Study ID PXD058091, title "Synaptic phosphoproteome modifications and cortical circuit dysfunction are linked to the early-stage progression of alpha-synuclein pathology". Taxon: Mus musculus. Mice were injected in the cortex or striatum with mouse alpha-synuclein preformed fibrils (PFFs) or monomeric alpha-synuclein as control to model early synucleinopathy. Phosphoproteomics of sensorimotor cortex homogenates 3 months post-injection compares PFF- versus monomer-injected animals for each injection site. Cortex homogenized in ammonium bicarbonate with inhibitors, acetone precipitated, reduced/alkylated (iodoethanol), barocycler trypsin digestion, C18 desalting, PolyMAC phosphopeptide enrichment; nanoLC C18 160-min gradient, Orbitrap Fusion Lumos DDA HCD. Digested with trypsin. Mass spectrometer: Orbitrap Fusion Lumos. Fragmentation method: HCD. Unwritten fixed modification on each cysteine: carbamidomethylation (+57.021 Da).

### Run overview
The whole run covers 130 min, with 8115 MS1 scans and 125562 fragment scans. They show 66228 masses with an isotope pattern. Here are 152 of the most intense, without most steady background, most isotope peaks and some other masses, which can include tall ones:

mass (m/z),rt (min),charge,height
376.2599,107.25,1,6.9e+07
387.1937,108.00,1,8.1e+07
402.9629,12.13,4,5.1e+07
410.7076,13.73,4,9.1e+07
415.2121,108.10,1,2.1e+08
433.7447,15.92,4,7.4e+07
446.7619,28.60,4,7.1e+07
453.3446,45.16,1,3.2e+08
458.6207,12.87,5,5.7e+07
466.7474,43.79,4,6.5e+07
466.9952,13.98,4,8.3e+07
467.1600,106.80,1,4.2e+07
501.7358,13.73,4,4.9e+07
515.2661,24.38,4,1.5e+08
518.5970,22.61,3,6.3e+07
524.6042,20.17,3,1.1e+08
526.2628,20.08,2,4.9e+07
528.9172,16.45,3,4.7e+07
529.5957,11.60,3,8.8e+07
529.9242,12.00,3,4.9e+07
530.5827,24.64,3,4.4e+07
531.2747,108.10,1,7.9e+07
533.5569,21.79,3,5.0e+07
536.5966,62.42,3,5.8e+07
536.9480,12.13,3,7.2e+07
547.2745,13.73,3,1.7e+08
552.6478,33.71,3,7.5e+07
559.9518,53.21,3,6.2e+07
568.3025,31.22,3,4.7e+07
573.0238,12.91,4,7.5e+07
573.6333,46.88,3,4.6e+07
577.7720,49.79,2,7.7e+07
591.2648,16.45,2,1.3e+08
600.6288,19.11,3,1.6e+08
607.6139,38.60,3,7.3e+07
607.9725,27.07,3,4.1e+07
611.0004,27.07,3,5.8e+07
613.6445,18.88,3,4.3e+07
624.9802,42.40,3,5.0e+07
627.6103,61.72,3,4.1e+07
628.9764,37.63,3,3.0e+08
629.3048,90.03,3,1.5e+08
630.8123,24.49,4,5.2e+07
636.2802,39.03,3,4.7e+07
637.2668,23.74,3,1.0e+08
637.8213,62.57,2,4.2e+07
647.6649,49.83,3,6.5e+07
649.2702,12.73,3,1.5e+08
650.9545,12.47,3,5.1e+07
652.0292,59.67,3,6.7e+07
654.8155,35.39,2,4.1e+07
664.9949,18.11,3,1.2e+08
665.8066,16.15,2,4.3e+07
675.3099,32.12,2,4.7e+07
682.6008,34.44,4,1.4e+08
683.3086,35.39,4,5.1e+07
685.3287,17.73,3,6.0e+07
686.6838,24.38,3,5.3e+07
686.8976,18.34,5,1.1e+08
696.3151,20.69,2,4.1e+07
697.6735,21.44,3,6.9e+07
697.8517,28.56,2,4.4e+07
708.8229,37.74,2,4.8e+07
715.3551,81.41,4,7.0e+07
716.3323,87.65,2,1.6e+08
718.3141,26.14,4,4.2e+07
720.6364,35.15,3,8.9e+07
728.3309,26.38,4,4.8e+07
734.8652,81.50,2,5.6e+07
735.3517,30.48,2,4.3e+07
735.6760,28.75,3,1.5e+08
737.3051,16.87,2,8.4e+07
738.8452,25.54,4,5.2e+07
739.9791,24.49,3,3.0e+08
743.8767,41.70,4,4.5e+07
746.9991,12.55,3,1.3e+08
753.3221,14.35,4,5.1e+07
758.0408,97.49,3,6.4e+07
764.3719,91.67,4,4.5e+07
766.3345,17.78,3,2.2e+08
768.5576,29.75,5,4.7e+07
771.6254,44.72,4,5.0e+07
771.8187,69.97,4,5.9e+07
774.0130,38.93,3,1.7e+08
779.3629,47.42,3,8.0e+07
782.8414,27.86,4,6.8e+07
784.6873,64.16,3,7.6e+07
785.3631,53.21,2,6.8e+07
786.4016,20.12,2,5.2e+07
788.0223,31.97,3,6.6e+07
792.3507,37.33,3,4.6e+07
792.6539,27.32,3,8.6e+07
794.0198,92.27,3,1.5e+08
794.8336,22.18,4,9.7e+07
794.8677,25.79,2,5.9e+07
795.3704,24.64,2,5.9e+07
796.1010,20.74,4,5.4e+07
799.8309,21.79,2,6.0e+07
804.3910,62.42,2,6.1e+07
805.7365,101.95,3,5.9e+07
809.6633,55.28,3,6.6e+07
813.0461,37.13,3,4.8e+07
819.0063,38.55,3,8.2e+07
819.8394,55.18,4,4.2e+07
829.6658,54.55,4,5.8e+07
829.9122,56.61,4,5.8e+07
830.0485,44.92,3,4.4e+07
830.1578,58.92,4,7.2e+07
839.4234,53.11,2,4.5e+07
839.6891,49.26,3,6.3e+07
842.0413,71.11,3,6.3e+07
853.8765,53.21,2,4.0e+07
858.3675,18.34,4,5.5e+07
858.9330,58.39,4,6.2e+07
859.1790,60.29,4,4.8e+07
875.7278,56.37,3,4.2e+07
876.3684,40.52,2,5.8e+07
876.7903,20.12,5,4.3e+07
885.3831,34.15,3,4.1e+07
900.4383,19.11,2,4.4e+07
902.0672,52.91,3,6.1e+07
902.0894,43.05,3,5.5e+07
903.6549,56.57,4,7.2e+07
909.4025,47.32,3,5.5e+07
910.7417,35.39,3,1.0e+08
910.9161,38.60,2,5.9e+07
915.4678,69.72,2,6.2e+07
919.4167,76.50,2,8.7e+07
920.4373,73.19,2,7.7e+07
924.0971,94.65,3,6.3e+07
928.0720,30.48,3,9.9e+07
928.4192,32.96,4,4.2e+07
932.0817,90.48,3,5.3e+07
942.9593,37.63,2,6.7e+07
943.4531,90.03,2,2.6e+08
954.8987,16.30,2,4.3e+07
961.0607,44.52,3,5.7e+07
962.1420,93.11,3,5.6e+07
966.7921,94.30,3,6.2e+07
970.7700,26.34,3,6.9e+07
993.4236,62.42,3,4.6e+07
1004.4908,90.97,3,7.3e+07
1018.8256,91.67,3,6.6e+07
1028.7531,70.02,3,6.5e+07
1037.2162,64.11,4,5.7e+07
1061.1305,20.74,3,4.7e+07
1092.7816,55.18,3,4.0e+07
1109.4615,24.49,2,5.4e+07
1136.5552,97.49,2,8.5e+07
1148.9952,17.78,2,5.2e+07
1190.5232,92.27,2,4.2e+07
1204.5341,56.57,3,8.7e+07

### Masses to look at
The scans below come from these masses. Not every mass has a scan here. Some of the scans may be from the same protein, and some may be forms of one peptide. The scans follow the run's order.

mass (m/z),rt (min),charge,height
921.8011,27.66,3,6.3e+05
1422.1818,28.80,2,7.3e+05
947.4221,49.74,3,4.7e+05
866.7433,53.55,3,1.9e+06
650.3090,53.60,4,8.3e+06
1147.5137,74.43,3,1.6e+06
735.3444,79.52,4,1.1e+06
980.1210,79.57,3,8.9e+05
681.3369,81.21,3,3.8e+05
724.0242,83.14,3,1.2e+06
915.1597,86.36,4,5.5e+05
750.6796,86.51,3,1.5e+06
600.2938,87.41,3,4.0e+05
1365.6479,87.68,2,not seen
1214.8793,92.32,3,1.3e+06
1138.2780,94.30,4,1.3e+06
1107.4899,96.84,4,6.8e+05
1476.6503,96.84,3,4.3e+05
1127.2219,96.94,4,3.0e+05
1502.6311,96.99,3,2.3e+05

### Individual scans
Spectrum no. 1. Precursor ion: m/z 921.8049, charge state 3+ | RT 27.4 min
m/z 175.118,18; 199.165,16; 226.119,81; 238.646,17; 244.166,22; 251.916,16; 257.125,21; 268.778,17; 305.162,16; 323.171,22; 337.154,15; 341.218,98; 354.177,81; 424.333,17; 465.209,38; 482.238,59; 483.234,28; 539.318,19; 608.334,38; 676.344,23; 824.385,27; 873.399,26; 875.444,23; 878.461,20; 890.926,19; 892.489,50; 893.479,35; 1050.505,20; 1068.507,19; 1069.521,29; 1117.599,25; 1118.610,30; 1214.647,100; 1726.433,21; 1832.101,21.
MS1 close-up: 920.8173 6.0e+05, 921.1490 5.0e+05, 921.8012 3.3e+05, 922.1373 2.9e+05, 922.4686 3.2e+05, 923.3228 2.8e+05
Marked peaks:
ion	m/z
internal-PQ	226.119
y2	244.166
internal-QQ	257.125
internal-QPP	323.171
y3	341.218
b5-H2O	354.177
b6-H2O	482.238
y5	539.318
internal-PQQQPP	676.344
y8	892.489
b11	1068.507
y10	1117.599
y10 iso1	1118.610
y11	1214.647
Putative peptide: GSGVAQSPQQQPQQQPPQPQQPTPPK
Posterior probability: 0.90
Protein: Phosphofurin acidic cluster sorting protein 1 (Pacs1, Q8K212)

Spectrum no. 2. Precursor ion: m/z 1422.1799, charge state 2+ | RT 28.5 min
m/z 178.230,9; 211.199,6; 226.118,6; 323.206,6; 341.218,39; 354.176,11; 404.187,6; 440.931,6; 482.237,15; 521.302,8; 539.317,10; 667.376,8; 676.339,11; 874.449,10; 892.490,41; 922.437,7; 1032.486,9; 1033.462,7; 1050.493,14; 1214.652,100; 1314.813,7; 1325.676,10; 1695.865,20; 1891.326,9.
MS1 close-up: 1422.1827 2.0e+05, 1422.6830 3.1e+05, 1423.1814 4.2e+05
Marked peaks:
ion	m/z
internal-PQ	226.118
y3-H2O	323.206
y3	341.218
b5-H2O	354.176
b6-H2O	482.237
y5-H2O	521.302
y5	539.317
y6	667.376
internal-PQQQPP	676.339
y8	892.490
b10-H3PO4	922.437
b11-H3PO4	1050.493
y11	1214.652
y12-NH3	1325.676
y15	1695.865
Putative peptide: GSGVAQS[Phospho]PQQQPQQQPPQPQQPTPPK
Posterior probability: 0.45
Next best: GS[Phospho]GVAQSPQQQPQQQPPQPQQPTPPK (prob. 0.40)
Same sequence; the site is what is uncertain.
Protein: Phosphofurin acidic cluster sorting protein 1 (Pacs1, Q8K212)

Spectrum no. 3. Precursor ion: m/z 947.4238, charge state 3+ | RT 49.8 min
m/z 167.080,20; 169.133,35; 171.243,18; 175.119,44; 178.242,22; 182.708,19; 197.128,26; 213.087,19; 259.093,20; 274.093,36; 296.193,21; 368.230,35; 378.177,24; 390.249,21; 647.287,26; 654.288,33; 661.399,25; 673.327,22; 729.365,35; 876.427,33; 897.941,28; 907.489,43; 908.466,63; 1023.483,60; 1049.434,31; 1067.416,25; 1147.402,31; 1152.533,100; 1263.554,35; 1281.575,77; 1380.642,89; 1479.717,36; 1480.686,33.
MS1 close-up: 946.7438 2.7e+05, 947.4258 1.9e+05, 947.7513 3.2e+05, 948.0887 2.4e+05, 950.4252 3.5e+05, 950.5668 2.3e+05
Marked peaks:
ion	m/z
internal-PV-CO	169.133
y1	175.119
internal-PV	197.128
internal-EE	259.093
b4-H3PO4	368.230
y3	390.249
y6	661.399
y8	908.466
y9	1023.483
b10-H2O	1147.402
y10	1152.533
b12-H3PO4	1263.554
y11	1281.575
y12	1380.642
y13	1479.717
Putative peptide: KGS[Phospho]ISSTQDT[Phospho]PVVVEEDCSLASSKR
Posterior probability: 0.15
Next best: KGS[Phospho]ISS[Phospho]TQDTPVVVEEDCSLASSKR (prob. 0.15); KGS[Phospho]IS[Phospho]STQDTPVVVEEDCSLASSKR (prob. 0.10); KGSISS[Phospho]TQDT[Phospho]PVVVEEDCSLASSKR (prob. 0.10); another sequence or form (prob. 0.50)
Same sequence; the site is what is uncertain.
Protein: Membrane-associated phosphatidylinositol transfer protein 3 (Pitpnm3, Q3UHE1), if the peptide is right

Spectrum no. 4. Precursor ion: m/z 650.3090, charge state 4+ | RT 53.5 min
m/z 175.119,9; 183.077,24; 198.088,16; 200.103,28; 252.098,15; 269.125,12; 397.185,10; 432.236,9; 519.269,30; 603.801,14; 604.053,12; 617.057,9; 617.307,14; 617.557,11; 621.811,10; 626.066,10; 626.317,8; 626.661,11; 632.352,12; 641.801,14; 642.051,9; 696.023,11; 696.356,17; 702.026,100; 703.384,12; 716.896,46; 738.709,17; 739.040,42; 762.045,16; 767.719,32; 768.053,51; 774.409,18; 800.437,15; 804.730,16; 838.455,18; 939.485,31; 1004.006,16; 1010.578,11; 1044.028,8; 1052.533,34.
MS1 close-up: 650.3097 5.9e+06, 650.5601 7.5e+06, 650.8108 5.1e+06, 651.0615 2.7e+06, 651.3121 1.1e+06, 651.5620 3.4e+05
Marked peaks:
ion	m/z
y1	175.119
b2-NH3	183.077
b2	200.103
b3-H3PO4	269.125
b4-H3PO4	397.185
y3	432.236
y4	519.269
y16^3	626.661
y5	632.352
y18^3	702.026
y6	703.384
y12^2	716.896
y13^2	774.409
y7	800.437
y14^2	838.455
y16^2	939.485
y17^2	1004.006
y9	1010.578
y18-NH3^2	1044.028
y18^2	1052.533
Putative peptide: AQS[Phospho]QPESDKDHERPLPALSWAR
Posterior probability: 0.99
Protein: Membrane-associated phosphatidylinositol transfer protein 3 (Pitpnm3, Q3UHE1)

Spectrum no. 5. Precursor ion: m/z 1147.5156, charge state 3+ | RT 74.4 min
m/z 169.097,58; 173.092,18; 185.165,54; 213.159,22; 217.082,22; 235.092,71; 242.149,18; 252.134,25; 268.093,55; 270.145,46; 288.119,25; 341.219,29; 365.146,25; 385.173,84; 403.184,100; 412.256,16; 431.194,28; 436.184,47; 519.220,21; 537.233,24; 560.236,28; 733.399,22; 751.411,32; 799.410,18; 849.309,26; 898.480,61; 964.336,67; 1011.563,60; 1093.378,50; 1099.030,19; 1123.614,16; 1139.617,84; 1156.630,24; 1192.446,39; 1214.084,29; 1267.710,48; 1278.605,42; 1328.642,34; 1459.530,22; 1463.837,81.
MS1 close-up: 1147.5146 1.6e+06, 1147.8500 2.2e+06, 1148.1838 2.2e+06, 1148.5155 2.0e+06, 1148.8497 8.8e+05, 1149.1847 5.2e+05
Marked peaks:
ion	m/z
internal-PA	169.097
internal-AT	173.092
a2	185.165
b2	213.159
y2-H2O	217.082
y2	235.092
internal-IQ	242.149
internal-PAT-H2O	252.134
internal-PAT	270.145
y3-H2O	288.119
b3	341.219
y4-H2O	385.173
y4	403.184
b4	412.256
internal-PGFE	431.194
internal-PGFEE	560.236
b7-H2O	733.399
b7	751.411
b8	898.480
b9	1011.563
b10	1139.617
b21^2	1214.084
b11	1267.710
b22^2	1278.605
b13	1463.837
Putative peptide: VIQATTHFLQKPVPGFEECEDEVTS[Phospho]DPATD
Posterior probability: 0.65
Next best: VIQATTHFLQKPVPGFEECEDEVT[Phospho]SDPATD (prob. 0.25)
Same sequence; the site is what is uncertain.
Protein: Protein farnesyltransferase subunit beta (Fntb, Q8K2I1)

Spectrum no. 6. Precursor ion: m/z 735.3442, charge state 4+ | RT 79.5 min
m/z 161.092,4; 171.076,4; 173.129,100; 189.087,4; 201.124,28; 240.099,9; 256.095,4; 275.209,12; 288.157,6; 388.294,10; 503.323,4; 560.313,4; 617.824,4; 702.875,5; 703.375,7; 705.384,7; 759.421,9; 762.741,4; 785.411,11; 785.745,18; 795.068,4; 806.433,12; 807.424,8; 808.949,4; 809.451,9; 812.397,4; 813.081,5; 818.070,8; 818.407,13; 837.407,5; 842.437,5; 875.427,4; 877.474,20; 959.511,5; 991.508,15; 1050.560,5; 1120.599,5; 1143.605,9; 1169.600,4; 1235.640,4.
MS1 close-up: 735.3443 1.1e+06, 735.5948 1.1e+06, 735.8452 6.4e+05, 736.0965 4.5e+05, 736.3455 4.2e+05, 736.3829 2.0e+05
Marked peaks:
ion	m/z
internal-ST-CO	161.092
internal-ST-H2O	171.076
a2	173.129
internal-ST	189.087
b2	201.124
y2	275.209
b3	288.157
y3	388.294
y4	503.323
y10^2	560.313
y11^2	617.824
y13^2	702.875
y13^2 iso1	703.375
y6	705.384
y14^2	759.421
y21^3	795.068
y7	806.433
y15^2	808.949
y8	877.474
y9	991.508
Putative peptide: SLSTS[Phospho]GES[Phospho]LYHVLGLDKNATSDDIKK
Posterior probability: 0.30
Next best: SLST[Phospho]SGES[Phospho]LYHVLGLDKNATSDDIKK (prob. 0.15); SLST[Phospho]S[Phospho]GESLYHVLGLDKNATSDDIKK (prob. 0.15); SLSTSGES[Phospho]LY[Phospho]HVLGLDKNATSDDIKK (prob. 0.10); another sequence or form (prob. 0.30)
Same sequence; the site is what is uncertain.
Protein: DnaJ homolog subfamily C member 5 (Dnajc5, P60904), if the peptide is right

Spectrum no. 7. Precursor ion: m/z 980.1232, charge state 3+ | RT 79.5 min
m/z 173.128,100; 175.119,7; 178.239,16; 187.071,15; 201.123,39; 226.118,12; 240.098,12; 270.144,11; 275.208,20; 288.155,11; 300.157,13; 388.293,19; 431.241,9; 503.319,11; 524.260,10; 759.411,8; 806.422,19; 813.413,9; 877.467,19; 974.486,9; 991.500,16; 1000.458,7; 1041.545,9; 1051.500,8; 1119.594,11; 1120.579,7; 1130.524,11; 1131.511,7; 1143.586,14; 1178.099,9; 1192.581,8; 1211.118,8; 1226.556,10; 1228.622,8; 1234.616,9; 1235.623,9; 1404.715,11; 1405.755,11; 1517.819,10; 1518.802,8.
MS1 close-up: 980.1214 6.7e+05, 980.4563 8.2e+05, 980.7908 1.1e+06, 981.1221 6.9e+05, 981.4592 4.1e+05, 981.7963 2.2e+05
Marked peaks:
ion	m/z
a2	173.128
internal-GE	187.071
b2	201.123
b3-H2O	270.144
y2	275.208
b3	288.155
y3	388.293
y4	503.319
y14^2	759.411
y7	806.422
y8	877.467
y9-NH3	974.486
y9	991.500
y10	1119.594
y11	1234.616
y11 iso1	1235.623
y13	1404.715
y14	1517.819
Putative peptide: SLSTS[Phospho]GES[Phospho]LYHVLGLDKNATSDDIKK
Posterior probability: 0.25
Next best: SLSTSGES[Phospho]LY[Phospho]HVLGLDKNATSDDIKK (prob. 0.15); SLSTS[Phospho]GESLY[Phospho]HVLGLDKNATSDDIKK (prob. 0.15); SLST[Phospho]SGES[Phospho]LYHVLGLDKNATSDDIKK (prob. 0.10); another sequence or form (prob. 0.35)
Same sequence; the site is what is uncertain.
Protein: DnaJ homolog subfamily C member 5 (Dnajc5, P60904), if the peptide is right

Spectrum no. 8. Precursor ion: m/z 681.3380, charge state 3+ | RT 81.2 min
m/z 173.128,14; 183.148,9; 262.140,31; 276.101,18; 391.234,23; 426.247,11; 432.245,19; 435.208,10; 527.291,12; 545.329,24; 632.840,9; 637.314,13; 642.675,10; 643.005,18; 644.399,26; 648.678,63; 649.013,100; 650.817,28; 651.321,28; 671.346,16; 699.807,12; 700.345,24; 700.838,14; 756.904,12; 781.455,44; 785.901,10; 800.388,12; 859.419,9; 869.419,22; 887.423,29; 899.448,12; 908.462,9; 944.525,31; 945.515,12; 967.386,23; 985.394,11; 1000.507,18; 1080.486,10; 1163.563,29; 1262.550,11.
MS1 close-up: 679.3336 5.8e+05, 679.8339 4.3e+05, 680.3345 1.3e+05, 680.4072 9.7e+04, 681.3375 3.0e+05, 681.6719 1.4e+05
Marked peaks:
ion	m/z
y2	262.140
y7^2	391.234
b4-H3PO4	426.247
y4	432.245
b5-H3PO4	527.291
y5	545.329
y6	644.399
precursor-H3PO4^3	648.678
precursor-H3PO4^3 iso1	649.013
b12-H3PO4^2	650.817
b12-H3PO4^2 iso1	651.321
b7-H3PO4	671.346
b12^2	699.807
b13-H3PO4^2	700.345
b14-H3PO4^2	756.904
y7	781.455
b8-H3PO4	800.388
b9-H3PO4	887.423
b17-H3PO4^2	899.448
y8	944.525
b9-H2O	967.386
b9	985.394
b10-H3PO4	1000.507
b10-H2O	1080.486
b11-H3PO4	1163.563
Putative peptide: RSLS[Phospho]TSGESLYHVLGLDK
Posterior probability: 0.45
Next best: RS[Phospho]LSTSGESLYHVLGLDK (prob. 0.25); RSLST[Phospho]SGESLYHVLGLDK (prob. 0.15); RSLSTS[Phospho]GESLYHVLGLDK (prob. 0.15)
Same sequence; the site is what is uncertain.
Protein: DnaJ homolog subfamily C member 5 (Dnajc5, P60904)

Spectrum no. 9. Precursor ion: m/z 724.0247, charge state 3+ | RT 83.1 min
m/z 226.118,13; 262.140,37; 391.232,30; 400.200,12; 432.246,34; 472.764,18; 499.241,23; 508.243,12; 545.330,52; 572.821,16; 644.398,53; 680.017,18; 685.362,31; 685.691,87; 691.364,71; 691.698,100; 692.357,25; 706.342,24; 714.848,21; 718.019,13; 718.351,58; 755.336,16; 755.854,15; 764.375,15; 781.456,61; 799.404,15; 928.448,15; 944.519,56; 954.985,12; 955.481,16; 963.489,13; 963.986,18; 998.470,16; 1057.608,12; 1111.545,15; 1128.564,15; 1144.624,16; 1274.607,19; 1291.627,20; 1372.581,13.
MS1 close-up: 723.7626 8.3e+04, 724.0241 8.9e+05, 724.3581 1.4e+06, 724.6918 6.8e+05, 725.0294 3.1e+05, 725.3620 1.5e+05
Marked peaks:
ion	m/z
y2	262.140
y7^2	391.232
internal-YHV	400.200
y4	432.246
y8^2	472.764
b10-H3PO4^2	508.243
y5	545.330
y10^2	572.821
y6	644.398
precursor-H3PO4^3	691.364
precursor-H3PO4^3 iso1	691.698
b13-H3PO4^2	714.848
precursor-H2O^3	718.019
precursor-NH3^3	718.351
b14-H3PO4^2	764.375
y7	781.456
b8-H3PO4	799.404
b9-H3PO4	928.448
y8	944.519
b18-H3PO4^2	963.489
b18-H3PO4^2 iso1	963.986
y9	1057.608
b11-H3PO4	1128.564
b12-H3PO4	1291.627
b12-NH3	1372.581
Putative peptide: QRSLS[Phospho]TSGESLYHVLGLDK
Posterior probability: 0.30
Next best: QRS[Phospho]LSTSGESLYHVLGLDK (prob. 0.25); QRSLSTS[Phospho]GESLYHVLGLDK (prob. 0.25); QRSLST[Phospho]SGESLYHVLGLDK (prob. 0.15)
Same sequence; the site is what is uncertain.
Protein: DnaJ homolog subfamily C member 5 (Dnajc5, P60904)

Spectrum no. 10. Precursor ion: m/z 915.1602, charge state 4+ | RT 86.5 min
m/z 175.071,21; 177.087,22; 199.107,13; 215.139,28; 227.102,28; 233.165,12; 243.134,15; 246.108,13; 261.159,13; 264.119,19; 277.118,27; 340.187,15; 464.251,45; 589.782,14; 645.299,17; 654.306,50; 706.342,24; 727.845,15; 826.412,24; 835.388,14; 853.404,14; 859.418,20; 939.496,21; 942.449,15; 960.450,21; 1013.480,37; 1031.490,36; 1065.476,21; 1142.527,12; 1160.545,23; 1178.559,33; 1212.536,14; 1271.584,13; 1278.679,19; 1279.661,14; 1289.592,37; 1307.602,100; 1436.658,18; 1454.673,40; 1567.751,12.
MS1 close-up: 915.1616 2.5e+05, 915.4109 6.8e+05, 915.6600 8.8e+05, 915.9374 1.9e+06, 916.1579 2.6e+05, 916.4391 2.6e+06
Marked peaks:
ion	m/z
y4	464.251
y7	826.412
y8	939.496
y11	1278.679
Putative peptide: EHM[Oxidation]MDGVTTRTFCGTPDY[Phospho]IAPEIIAYQPYGK
Posterior probability: 0.25
Next best: EHMM[Oxidation]DGVTTRTFCGTPDY[Phospho]IAPEIIAYQPYGK (prob. 0.25); EHMM[Oxidation]DGVTTRTFCGT[Phospho]PDYIAPEIIAYQPYGK (prob. 0.05); another sequence or form (prob. 0.45)
Same sequence; the site is what is uncertain.
Protein: a variant or close relative of Protein kinase C beta type (Prkcb, P68404), if the peptide is right
Likely co-fragmented peptide: ELTEEKETAFEFLSSA (2+), giving y2 177.087, b2 243.134, y3 264.119, b8 960.450, b9 1031.490, b10 1178.559, b11 1307.602, b12 1454.673, b13 1567.751

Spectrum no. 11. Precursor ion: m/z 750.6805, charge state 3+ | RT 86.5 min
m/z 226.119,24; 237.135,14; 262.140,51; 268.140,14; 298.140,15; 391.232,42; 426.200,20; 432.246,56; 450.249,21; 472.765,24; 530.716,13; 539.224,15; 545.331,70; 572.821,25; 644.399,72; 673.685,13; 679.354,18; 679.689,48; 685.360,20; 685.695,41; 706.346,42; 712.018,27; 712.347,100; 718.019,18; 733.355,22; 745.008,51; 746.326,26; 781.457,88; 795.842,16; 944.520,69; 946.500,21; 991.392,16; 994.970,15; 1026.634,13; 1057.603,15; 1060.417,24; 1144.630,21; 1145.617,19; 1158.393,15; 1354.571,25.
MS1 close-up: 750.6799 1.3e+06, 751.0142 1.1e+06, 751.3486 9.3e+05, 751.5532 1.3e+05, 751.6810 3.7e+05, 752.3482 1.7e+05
Marked peaks:
ion	m/z
internal-HV	237.135
y2	262.140
b2-NH3	268.140
y7^2	391.232
y4	432.246
y8^2	472.765
y5	545.331
y10^2	572.821
y6	644.399
precursor-H3PO4^3	718.019
precursor-NH3^3	745.008
y7	781.457
y8	944.520
y9	1057.603
y10	1144.630
Putative peptide: QRSLS[Phospho]TS[Phospho]GESLYHVLGLDK
Posterior probability: 0.20
Next best: QRS[Phospho]LS[Phospho]TSGESLYHVLGLDK (prob. 0.20); QRS[Phospho]LSTS[Phospho]GESLYHVLGLDK (prob. 0.15); QRSLS[Phospho]T[Phospho]SGESLYHVLGLDK (prob. 0.10); another sequence or form (prob. 0.35)
Same sequence; the site is what is uncertain.
Protein: DnaJ homolog subfamily C member 5 (Dnajc5, P60904), if the peptide is right

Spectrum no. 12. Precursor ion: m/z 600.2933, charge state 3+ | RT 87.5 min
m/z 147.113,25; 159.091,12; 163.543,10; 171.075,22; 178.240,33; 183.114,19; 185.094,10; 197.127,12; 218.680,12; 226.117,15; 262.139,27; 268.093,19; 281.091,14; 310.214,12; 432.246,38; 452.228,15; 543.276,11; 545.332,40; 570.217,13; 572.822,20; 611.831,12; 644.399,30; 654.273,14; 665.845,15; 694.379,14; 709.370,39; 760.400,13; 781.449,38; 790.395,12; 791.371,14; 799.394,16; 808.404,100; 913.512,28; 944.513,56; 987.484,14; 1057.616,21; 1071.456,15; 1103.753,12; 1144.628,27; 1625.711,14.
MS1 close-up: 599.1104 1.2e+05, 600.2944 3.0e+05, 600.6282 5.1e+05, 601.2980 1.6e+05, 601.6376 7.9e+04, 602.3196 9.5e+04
Marked peaks:
ion	m/z
y1	147.113
b2-H3PO4	183.114
y2	262.139
b2	281.091
y4	432.246
y5	545.332
y10^2	572.822
y6	644.399
y12^2	665.845
y13^2	709.370
y7	781.449
y8	944.513
y9	1057.616
y10	1144.628
Putative peptide: LS[Phospho]TSGESLYHVLGLDK
Posterior probability: 0.98
Protein: DnaJ homolog subfamily C member 5 (Dnajc5, P60904)

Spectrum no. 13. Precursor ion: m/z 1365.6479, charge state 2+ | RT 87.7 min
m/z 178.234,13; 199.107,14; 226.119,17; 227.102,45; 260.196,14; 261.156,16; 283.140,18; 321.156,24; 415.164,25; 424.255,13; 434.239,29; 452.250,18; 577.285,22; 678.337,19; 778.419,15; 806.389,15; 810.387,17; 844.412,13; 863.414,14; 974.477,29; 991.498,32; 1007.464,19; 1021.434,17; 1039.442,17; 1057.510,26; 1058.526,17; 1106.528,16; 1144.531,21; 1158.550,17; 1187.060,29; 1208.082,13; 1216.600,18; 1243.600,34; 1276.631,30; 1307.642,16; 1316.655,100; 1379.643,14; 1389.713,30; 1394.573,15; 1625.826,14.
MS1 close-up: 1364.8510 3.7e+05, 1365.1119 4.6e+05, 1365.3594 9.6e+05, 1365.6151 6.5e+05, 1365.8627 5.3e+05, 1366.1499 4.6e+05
Marked peaks:
ion	m/z
y2	260.196
y5	577.285
y6	678.337
b9-H3PO4	844.412
y8	863.414
y9-NH3	974.477
y9	991.498
b10-H3PO4	1007.464
y10	1106.528
b11-H3PO4	1144.531
b23-H3PO4^2	1187.060
y23-H3PO4^2	1216.600
b12-H3PO4	1243.600
y12	1276.631
precursor-H3PO4^2	1316.655
y13	1389.713
y15	1625.826
Putative peptide: SLS[Phospho]TSGESLYHVLGLDKNATSDDIK
Posterior probability: 0.25
Next best: SLSTSGES[Phospho]LYHVLGLDKNATSDDIK (prob. 0.25); SLSTS[Phospho]GESLYHVLGLDKNATSDDIK (prob. 0.20); SLST[Phospho]SGESLYHVLGLDKNATSDDIK (prob. 0.15)
Same sequence; the site is what is uncertain.
Protein: DnaJ homolog subfamily C member 5 (Dnajc5, P60904)

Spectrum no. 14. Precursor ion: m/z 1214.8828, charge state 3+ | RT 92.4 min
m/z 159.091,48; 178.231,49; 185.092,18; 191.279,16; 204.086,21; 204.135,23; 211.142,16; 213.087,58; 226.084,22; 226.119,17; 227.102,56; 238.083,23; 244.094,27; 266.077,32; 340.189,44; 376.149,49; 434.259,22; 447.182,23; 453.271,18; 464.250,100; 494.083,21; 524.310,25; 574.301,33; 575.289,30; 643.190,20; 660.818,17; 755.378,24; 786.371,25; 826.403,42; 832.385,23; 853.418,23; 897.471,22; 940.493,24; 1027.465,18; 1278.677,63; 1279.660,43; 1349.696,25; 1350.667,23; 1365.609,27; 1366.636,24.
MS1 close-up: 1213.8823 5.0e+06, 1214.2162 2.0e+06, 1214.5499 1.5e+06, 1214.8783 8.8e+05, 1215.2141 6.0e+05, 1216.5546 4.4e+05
Marked peaks:
ion	m/z
y2	204.135
internal-PEI	340.189
internal-PEII	453.271
y4	464.250
internal-PEIIA	524.310
y5-NH3	575.289
y6	755.378
y7	826.403
y14^2	853.418
y11	1278.677
y12	1349.696
Putative peptide: EHMMDGVTTRTFCGTPDY[Phospho]IAPEIIAYQPYGK as its M+1 isotope
Posterior probability: 0.25
Next best: EHMMDGVTTRTFCGT[Phospho]PDYIAPEIIAYQPYGK as its M+1 isotope (prob. 0.20); another sequence or form (prob. 0.55)
Same sequence; the site is what is uncertain.
Protein: a variant or close relative of Protein kinase C beta type (Prkcb, P68404), if the peptide is right

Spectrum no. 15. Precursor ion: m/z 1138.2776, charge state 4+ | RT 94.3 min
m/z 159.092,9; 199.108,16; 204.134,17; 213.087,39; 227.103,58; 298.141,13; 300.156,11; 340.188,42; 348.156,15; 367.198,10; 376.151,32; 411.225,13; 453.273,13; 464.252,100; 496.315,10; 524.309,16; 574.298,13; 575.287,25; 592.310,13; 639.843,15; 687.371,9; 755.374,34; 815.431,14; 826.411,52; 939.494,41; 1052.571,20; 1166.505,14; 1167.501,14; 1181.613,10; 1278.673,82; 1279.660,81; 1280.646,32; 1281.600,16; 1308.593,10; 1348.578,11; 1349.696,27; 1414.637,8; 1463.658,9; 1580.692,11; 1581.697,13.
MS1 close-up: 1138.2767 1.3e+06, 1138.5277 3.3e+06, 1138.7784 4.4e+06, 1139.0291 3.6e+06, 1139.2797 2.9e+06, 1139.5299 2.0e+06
Marked peaks:
ion	m/z
imm(W)	159.092
internal-PE-CO	199.108
y2	204.134
internal-PD	213.087
internal-PE	227.103
internal-APE	298.141
b3	300.156
internal-PEI	340.188
y3	367.198
internal-PDY	376.151
internal-IAPE	411.225
internal-PEII	453.273
y4	464.252
internal-PEIIA	524.309
y5-NH3	575.287
y5	592.310
y11^2	639.843
internal-PEIIAY	687.371
y6	755.374
y7	826.411
y8	939.494
y9	1052.571
b10	1166.505
b10 iso1	1167.501
y10	1181.613
y11	1278.673
b23-NH3^2	1348.578
b13	1580.692
b13 iso1	1581.697
Putative peptide: IADFGMCKENIWDGVTTKTFCGT[Phospho]PDYIAPEIIAYQPYGK
Posterior probability: 0.50
Next best: IADFGMCKENIWDGVT[Phospho]TKTFCGTPDYIAPEIIAYQPYGK (prob. 0.10); IADFGMCKENIWDGVTTKT[Phospho]FCGTPDYIAPEIIAYQPYGK (prob. 0.10); IADFGMCKENIWDGVTT[Phospho]KTFCGTPDYIAPEIIAYQPYGK (prob. 0.10)
Same sequence; the site is what is uncertain.
Protein: Protein kinase C beta type (Prkcb, P68404)

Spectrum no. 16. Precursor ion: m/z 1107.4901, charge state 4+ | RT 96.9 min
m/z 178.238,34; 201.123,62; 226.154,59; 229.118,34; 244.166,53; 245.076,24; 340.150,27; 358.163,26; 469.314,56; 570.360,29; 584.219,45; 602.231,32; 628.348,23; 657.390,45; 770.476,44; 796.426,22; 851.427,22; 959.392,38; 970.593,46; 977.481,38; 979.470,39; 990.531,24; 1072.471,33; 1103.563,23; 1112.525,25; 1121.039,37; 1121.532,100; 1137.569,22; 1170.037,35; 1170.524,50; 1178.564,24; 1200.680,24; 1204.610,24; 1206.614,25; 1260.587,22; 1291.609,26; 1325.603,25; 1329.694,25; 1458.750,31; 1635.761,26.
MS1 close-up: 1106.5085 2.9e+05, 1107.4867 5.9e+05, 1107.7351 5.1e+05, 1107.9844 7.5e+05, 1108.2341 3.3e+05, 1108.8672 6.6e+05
Marked peaks:
ion	m/z
a2	201.123
y2-H2O	226.154
b2	229.118
y2	244.166
internal-ED	245.076
b3-H2O	340.150
b3	358.163
y4	469.314
y5	570.360
b5-H2O	584.219
b5	602.231
y6	657.390
y7	770.476
y15-NH3^2	851.427
b8	959.392
y9	970.593
b9	1072.471
y21-H3PO4^2	1121.039
y21-H3PO4^2 iso1	1121.532
y21^2	1170.037
y11	1200.680
y13	1458.750
Putative peptide: EVEEDLDELYDSLEMYNPSDS[Phospho]GPEMEETESILSTPKPK as its M+1 isotope
Posterior probability: 0.40
Next best: EVEEDLDELYDSLEMYN[Deamidated]PS[Phospho]DSGPEMEETESILSTPKPK (prob. 0.30); EVEEDLDELYDSLEMYNPS[Phospho]DSGPEMEETESILSTPKPK as its M+1 isotope (prob. 0.20)
Protein: Phosphofurin acidic cluster sorting protein 1 (Pacs1, Q8K212)

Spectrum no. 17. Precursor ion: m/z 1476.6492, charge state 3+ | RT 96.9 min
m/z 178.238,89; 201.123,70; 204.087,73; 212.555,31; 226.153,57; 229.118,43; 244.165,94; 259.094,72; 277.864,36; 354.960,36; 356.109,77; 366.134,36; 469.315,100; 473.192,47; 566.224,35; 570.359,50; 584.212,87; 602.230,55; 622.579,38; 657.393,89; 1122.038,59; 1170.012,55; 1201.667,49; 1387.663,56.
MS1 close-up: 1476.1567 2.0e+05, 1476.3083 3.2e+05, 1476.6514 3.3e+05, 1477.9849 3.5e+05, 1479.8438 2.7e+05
Marked peaks:
ion	m/z
a2	201.123
y2-H2O	226.153
b2	229.118
y2	244.165
internal-EE	259.094
y4	469.315
y5	570.359
b5	602.230
y6	657.393
y21^2	1170.012
Putative peptide: EVEEDLDELYDSLEMYNPSDSGPEMEETES[Phospho]ILSTPKPK as its M+2 isotope
Posterior probability: 0.25
Next best: EVEEDLDELYDSLEMYNPSDSGPEMEET[Phospho]ESILSTPKPK as its M+2 isotope (prob. 0.10); EVEEDLDELYDSLEMYNPSDS[Phospho]GPEMEETESILSTPKPK as its M+2 isotope (prob. 0.10); EVEEDLDELYDSLEMYNPS[Phospho]DSGPEMEETESILSTPKPK as its M+2 isotope (prob. 0.10); another sequence or form (prob. 0.45)
Same sequence; the site is what is uncertain.
Protein: Phosphofurin acidic cluster sorting protein 1 (Pacs1, Q8K212), if the peptide is right

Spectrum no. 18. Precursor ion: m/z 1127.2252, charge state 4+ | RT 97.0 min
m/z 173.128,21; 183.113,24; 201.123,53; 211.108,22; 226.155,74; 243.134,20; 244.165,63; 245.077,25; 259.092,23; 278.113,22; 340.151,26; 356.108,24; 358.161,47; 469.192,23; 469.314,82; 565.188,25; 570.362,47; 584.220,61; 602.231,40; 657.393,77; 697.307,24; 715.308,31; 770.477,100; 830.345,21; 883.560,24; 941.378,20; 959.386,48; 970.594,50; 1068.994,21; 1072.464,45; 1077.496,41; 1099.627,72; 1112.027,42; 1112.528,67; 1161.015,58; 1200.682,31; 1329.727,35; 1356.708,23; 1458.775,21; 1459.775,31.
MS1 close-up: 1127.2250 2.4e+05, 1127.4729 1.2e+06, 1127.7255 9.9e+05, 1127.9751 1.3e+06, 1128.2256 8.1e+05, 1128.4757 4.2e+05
Marked peaks:
ion	m/z
a2	201.123
b2-H2O	211.108
y2-H2O	226.155
internal-EL	243.134
y2	244.165
internal-ED	245.077
internal-EE	259.092
internal-YN	278.113
b3-H2O	340.151
b3	358.161
b4-H2O	469.192
y4	469.314
y5	570.362
b5-H2O	584.220
b5	602.231
y6	657.393
b6-H2O	697.307
b6	715.308
y7	770.477
b7	830.345
y8	883.560
b8-H2O	941.378
b8	959.386
y9	970.594
b9	1072.464
y10	1099.627
y21-H3PO4^2	1161.015
y11	1200.682
y12	1329.727
y13	1458.775
y13 iso1	1459.775
Putative peptide: EVEEDLDELYDSLEMYNPS[Phospho]DS[Phospho]GPEMEETESILSTPKPK
Posterior probability: 0.75
Next best: another sequence or form (prob. 0.25)
Protein: Phosphofurin acidic cluster sorting protein 1 (Pacs1, Q8K212), if the peptide is right

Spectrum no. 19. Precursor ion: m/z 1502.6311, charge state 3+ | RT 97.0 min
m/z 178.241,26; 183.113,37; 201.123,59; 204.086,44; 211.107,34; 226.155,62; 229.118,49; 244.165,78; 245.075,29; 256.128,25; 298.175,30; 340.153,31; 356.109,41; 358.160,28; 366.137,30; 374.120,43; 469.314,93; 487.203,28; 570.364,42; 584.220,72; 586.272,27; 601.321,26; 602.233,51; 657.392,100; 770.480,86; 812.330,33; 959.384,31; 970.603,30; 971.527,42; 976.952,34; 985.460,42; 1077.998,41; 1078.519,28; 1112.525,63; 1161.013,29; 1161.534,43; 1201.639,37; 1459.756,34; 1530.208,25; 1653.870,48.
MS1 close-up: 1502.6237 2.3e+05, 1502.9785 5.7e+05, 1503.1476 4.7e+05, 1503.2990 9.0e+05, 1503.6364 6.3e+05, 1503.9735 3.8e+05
Marked peaks:
ion	m/z
a2	201.123
b2-H2O	211.107
y2-H2O	226.155
b2	229.118
y2	244.165
internal-ED	245.075
b3-H2O	340.153
internal-EED-H2O	356.109
b3	358.160
internal-EED	374.120
y4	469.314
b4	487.203
y5	570.364
b5-H2O	584.220
b5	602.233
y6	657.392
y7	770.480
b7-H2O	812.330
b8	959.384
y9	970.603
y17^2	976.952
y21-H3PO4^2	1161.013
Putative peptide: EVEEDLDELYDSLEMYNPS[Phospho]DSGPEMEET[Phospho]ESILSTPKPK
Posterior probability: 0.40
Next best: EVEEDLDELYDSLEMYNPSDS[Phospho]GPEMEET[Phospho]ESILSTPKPK (prob. 0.25); EVEEDLDELYDSLEMYNPS[Phospho]DSGPEMEETES[Phospho]ILSTPKPK (prob. 0.05); EVEEDLDELYDSLEMYNPS[Phospho]DS[Phospho]GPEMEETESILSTPKPK (prob. 0.05); another sequence or form (prob. 0.25)
Same sequence; the site is what is uncertain.
Protein: Phosphofurin acidic cluster sorting protein 1 (Pacs1, Q8K212), if the peptide is right

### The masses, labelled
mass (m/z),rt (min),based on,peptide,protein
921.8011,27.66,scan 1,GSGVAQSPQQQPQQQPPQPQQPTPPK,Pacs1
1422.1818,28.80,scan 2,GSGVAQS[Phospho]PQQQPQQQPPQPQQPTPPK (site uncertain),Pacs1
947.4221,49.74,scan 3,KGS[Phospho]ISSTQDT[Phospho]PVVVEEDCSLASSKR (only a guess),"Pitpnm3, if the peptide is right"
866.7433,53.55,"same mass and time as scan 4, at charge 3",AQS[Phospho]QPESDKDHERPLPALSWAR,Pitpnm3
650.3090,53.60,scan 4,AQS[Phospho]QPESDKDHERPLPALSWAR,Pitpnm3
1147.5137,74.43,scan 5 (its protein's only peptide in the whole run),VIQATTHFLQKPVPGFEECEDEVTS[Phospho]DPATD (site uncertain),Fntb (rests on one peptide)
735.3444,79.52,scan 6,SLSTS[Phospho]GES[Phospho]LYHVLGLDKNATSDDIKK (only a guess),"Dnajc5, if the peptide is right"
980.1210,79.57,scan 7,SLSTS[Phospho]GES[Phospho]LYHVLGLDKNATSDDIKK (only a guess),"Dnajc5, if the peptide is right"
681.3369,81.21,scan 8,RSLS[Phospho]TSGESLYHVLGLDK (site uncertain),Dnajc5
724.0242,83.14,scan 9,QRSLS[Phospho]TSGESLYHVLGLDK (site uncertain),Dnajc5
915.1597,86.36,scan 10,EHM[Oxidation]MDGVTTRTFCGTPDY[Phospho]IAPEIIAYQPYGK (only a guess),"a variant or close relative of Prkcb, if the peptide is right"
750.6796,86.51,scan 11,QRSLS[Phospho]TS[Phospho]GESLYHVLGLDK (only a guess),"Dnajc5, if the peptide is right"
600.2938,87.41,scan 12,LS[Phospho]TSGESLYHVLGLDK,Dnajc5
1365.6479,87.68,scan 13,SLS[Phospho]TSGESLYHVLGLDKNATSDDIK (site uncertain),Dnajc5
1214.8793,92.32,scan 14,EHMMDGVTTRTFCGTPDY[Phospho]IAPEIIAYQPYGK as its M+1 isotope (only a guess),"a variant or close relative of Prkcb, if the peptide is right"
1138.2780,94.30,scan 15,IADFGMCKENIWDGVTTKTFCGT[Phospho]PDYIAPEIIAYQPYGK (site uncertain),Prkcb
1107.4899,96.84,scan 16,EVEEDLDELYDSLEMYNPSDS[Phospho]GPEMEETESILSTPKPK as its M+1 isotope (modification uncertain),Pacs1
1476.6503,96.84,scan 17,EVEEDLDELYDSLEMYNPSDSGPEMEETES[Phospho]ILSTPKPK as its M+2 isotope (only a guess),"Pacs1, if the peptide is right"
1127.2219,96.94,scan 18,EVEEDLDELYDSLEMYNPS[Phospho]DS[Phospho]GPEMEETESILSTPKPK (uncertain),"Pacs1, if the peptide is right"
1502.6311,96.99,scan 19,EVEEDLDELYDSLEMYNPS[Phospho]DSGPEMEET[Phospho]ESILSTPKPK (only a guess),"Pacs1, if the peptide is right"

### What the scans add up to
- Scans 1, 2 and 16: 2 peptides of Phosphofurin acidic cluster sorting protein 1 (Pacs1, Q8K212). These scans cover residues 22-47 and 359-396 of its 961 residues. Scans 17, 18 and 19 may belong here too.
- Scans 8, 9, 12 and 13: 4 peptides of DnaJ homolog subfamily C member 5 (Dnajc5, P60904). These scans cover residues 6-32 of its 198 residues. Scans 6, 7 and 11 may belong here too.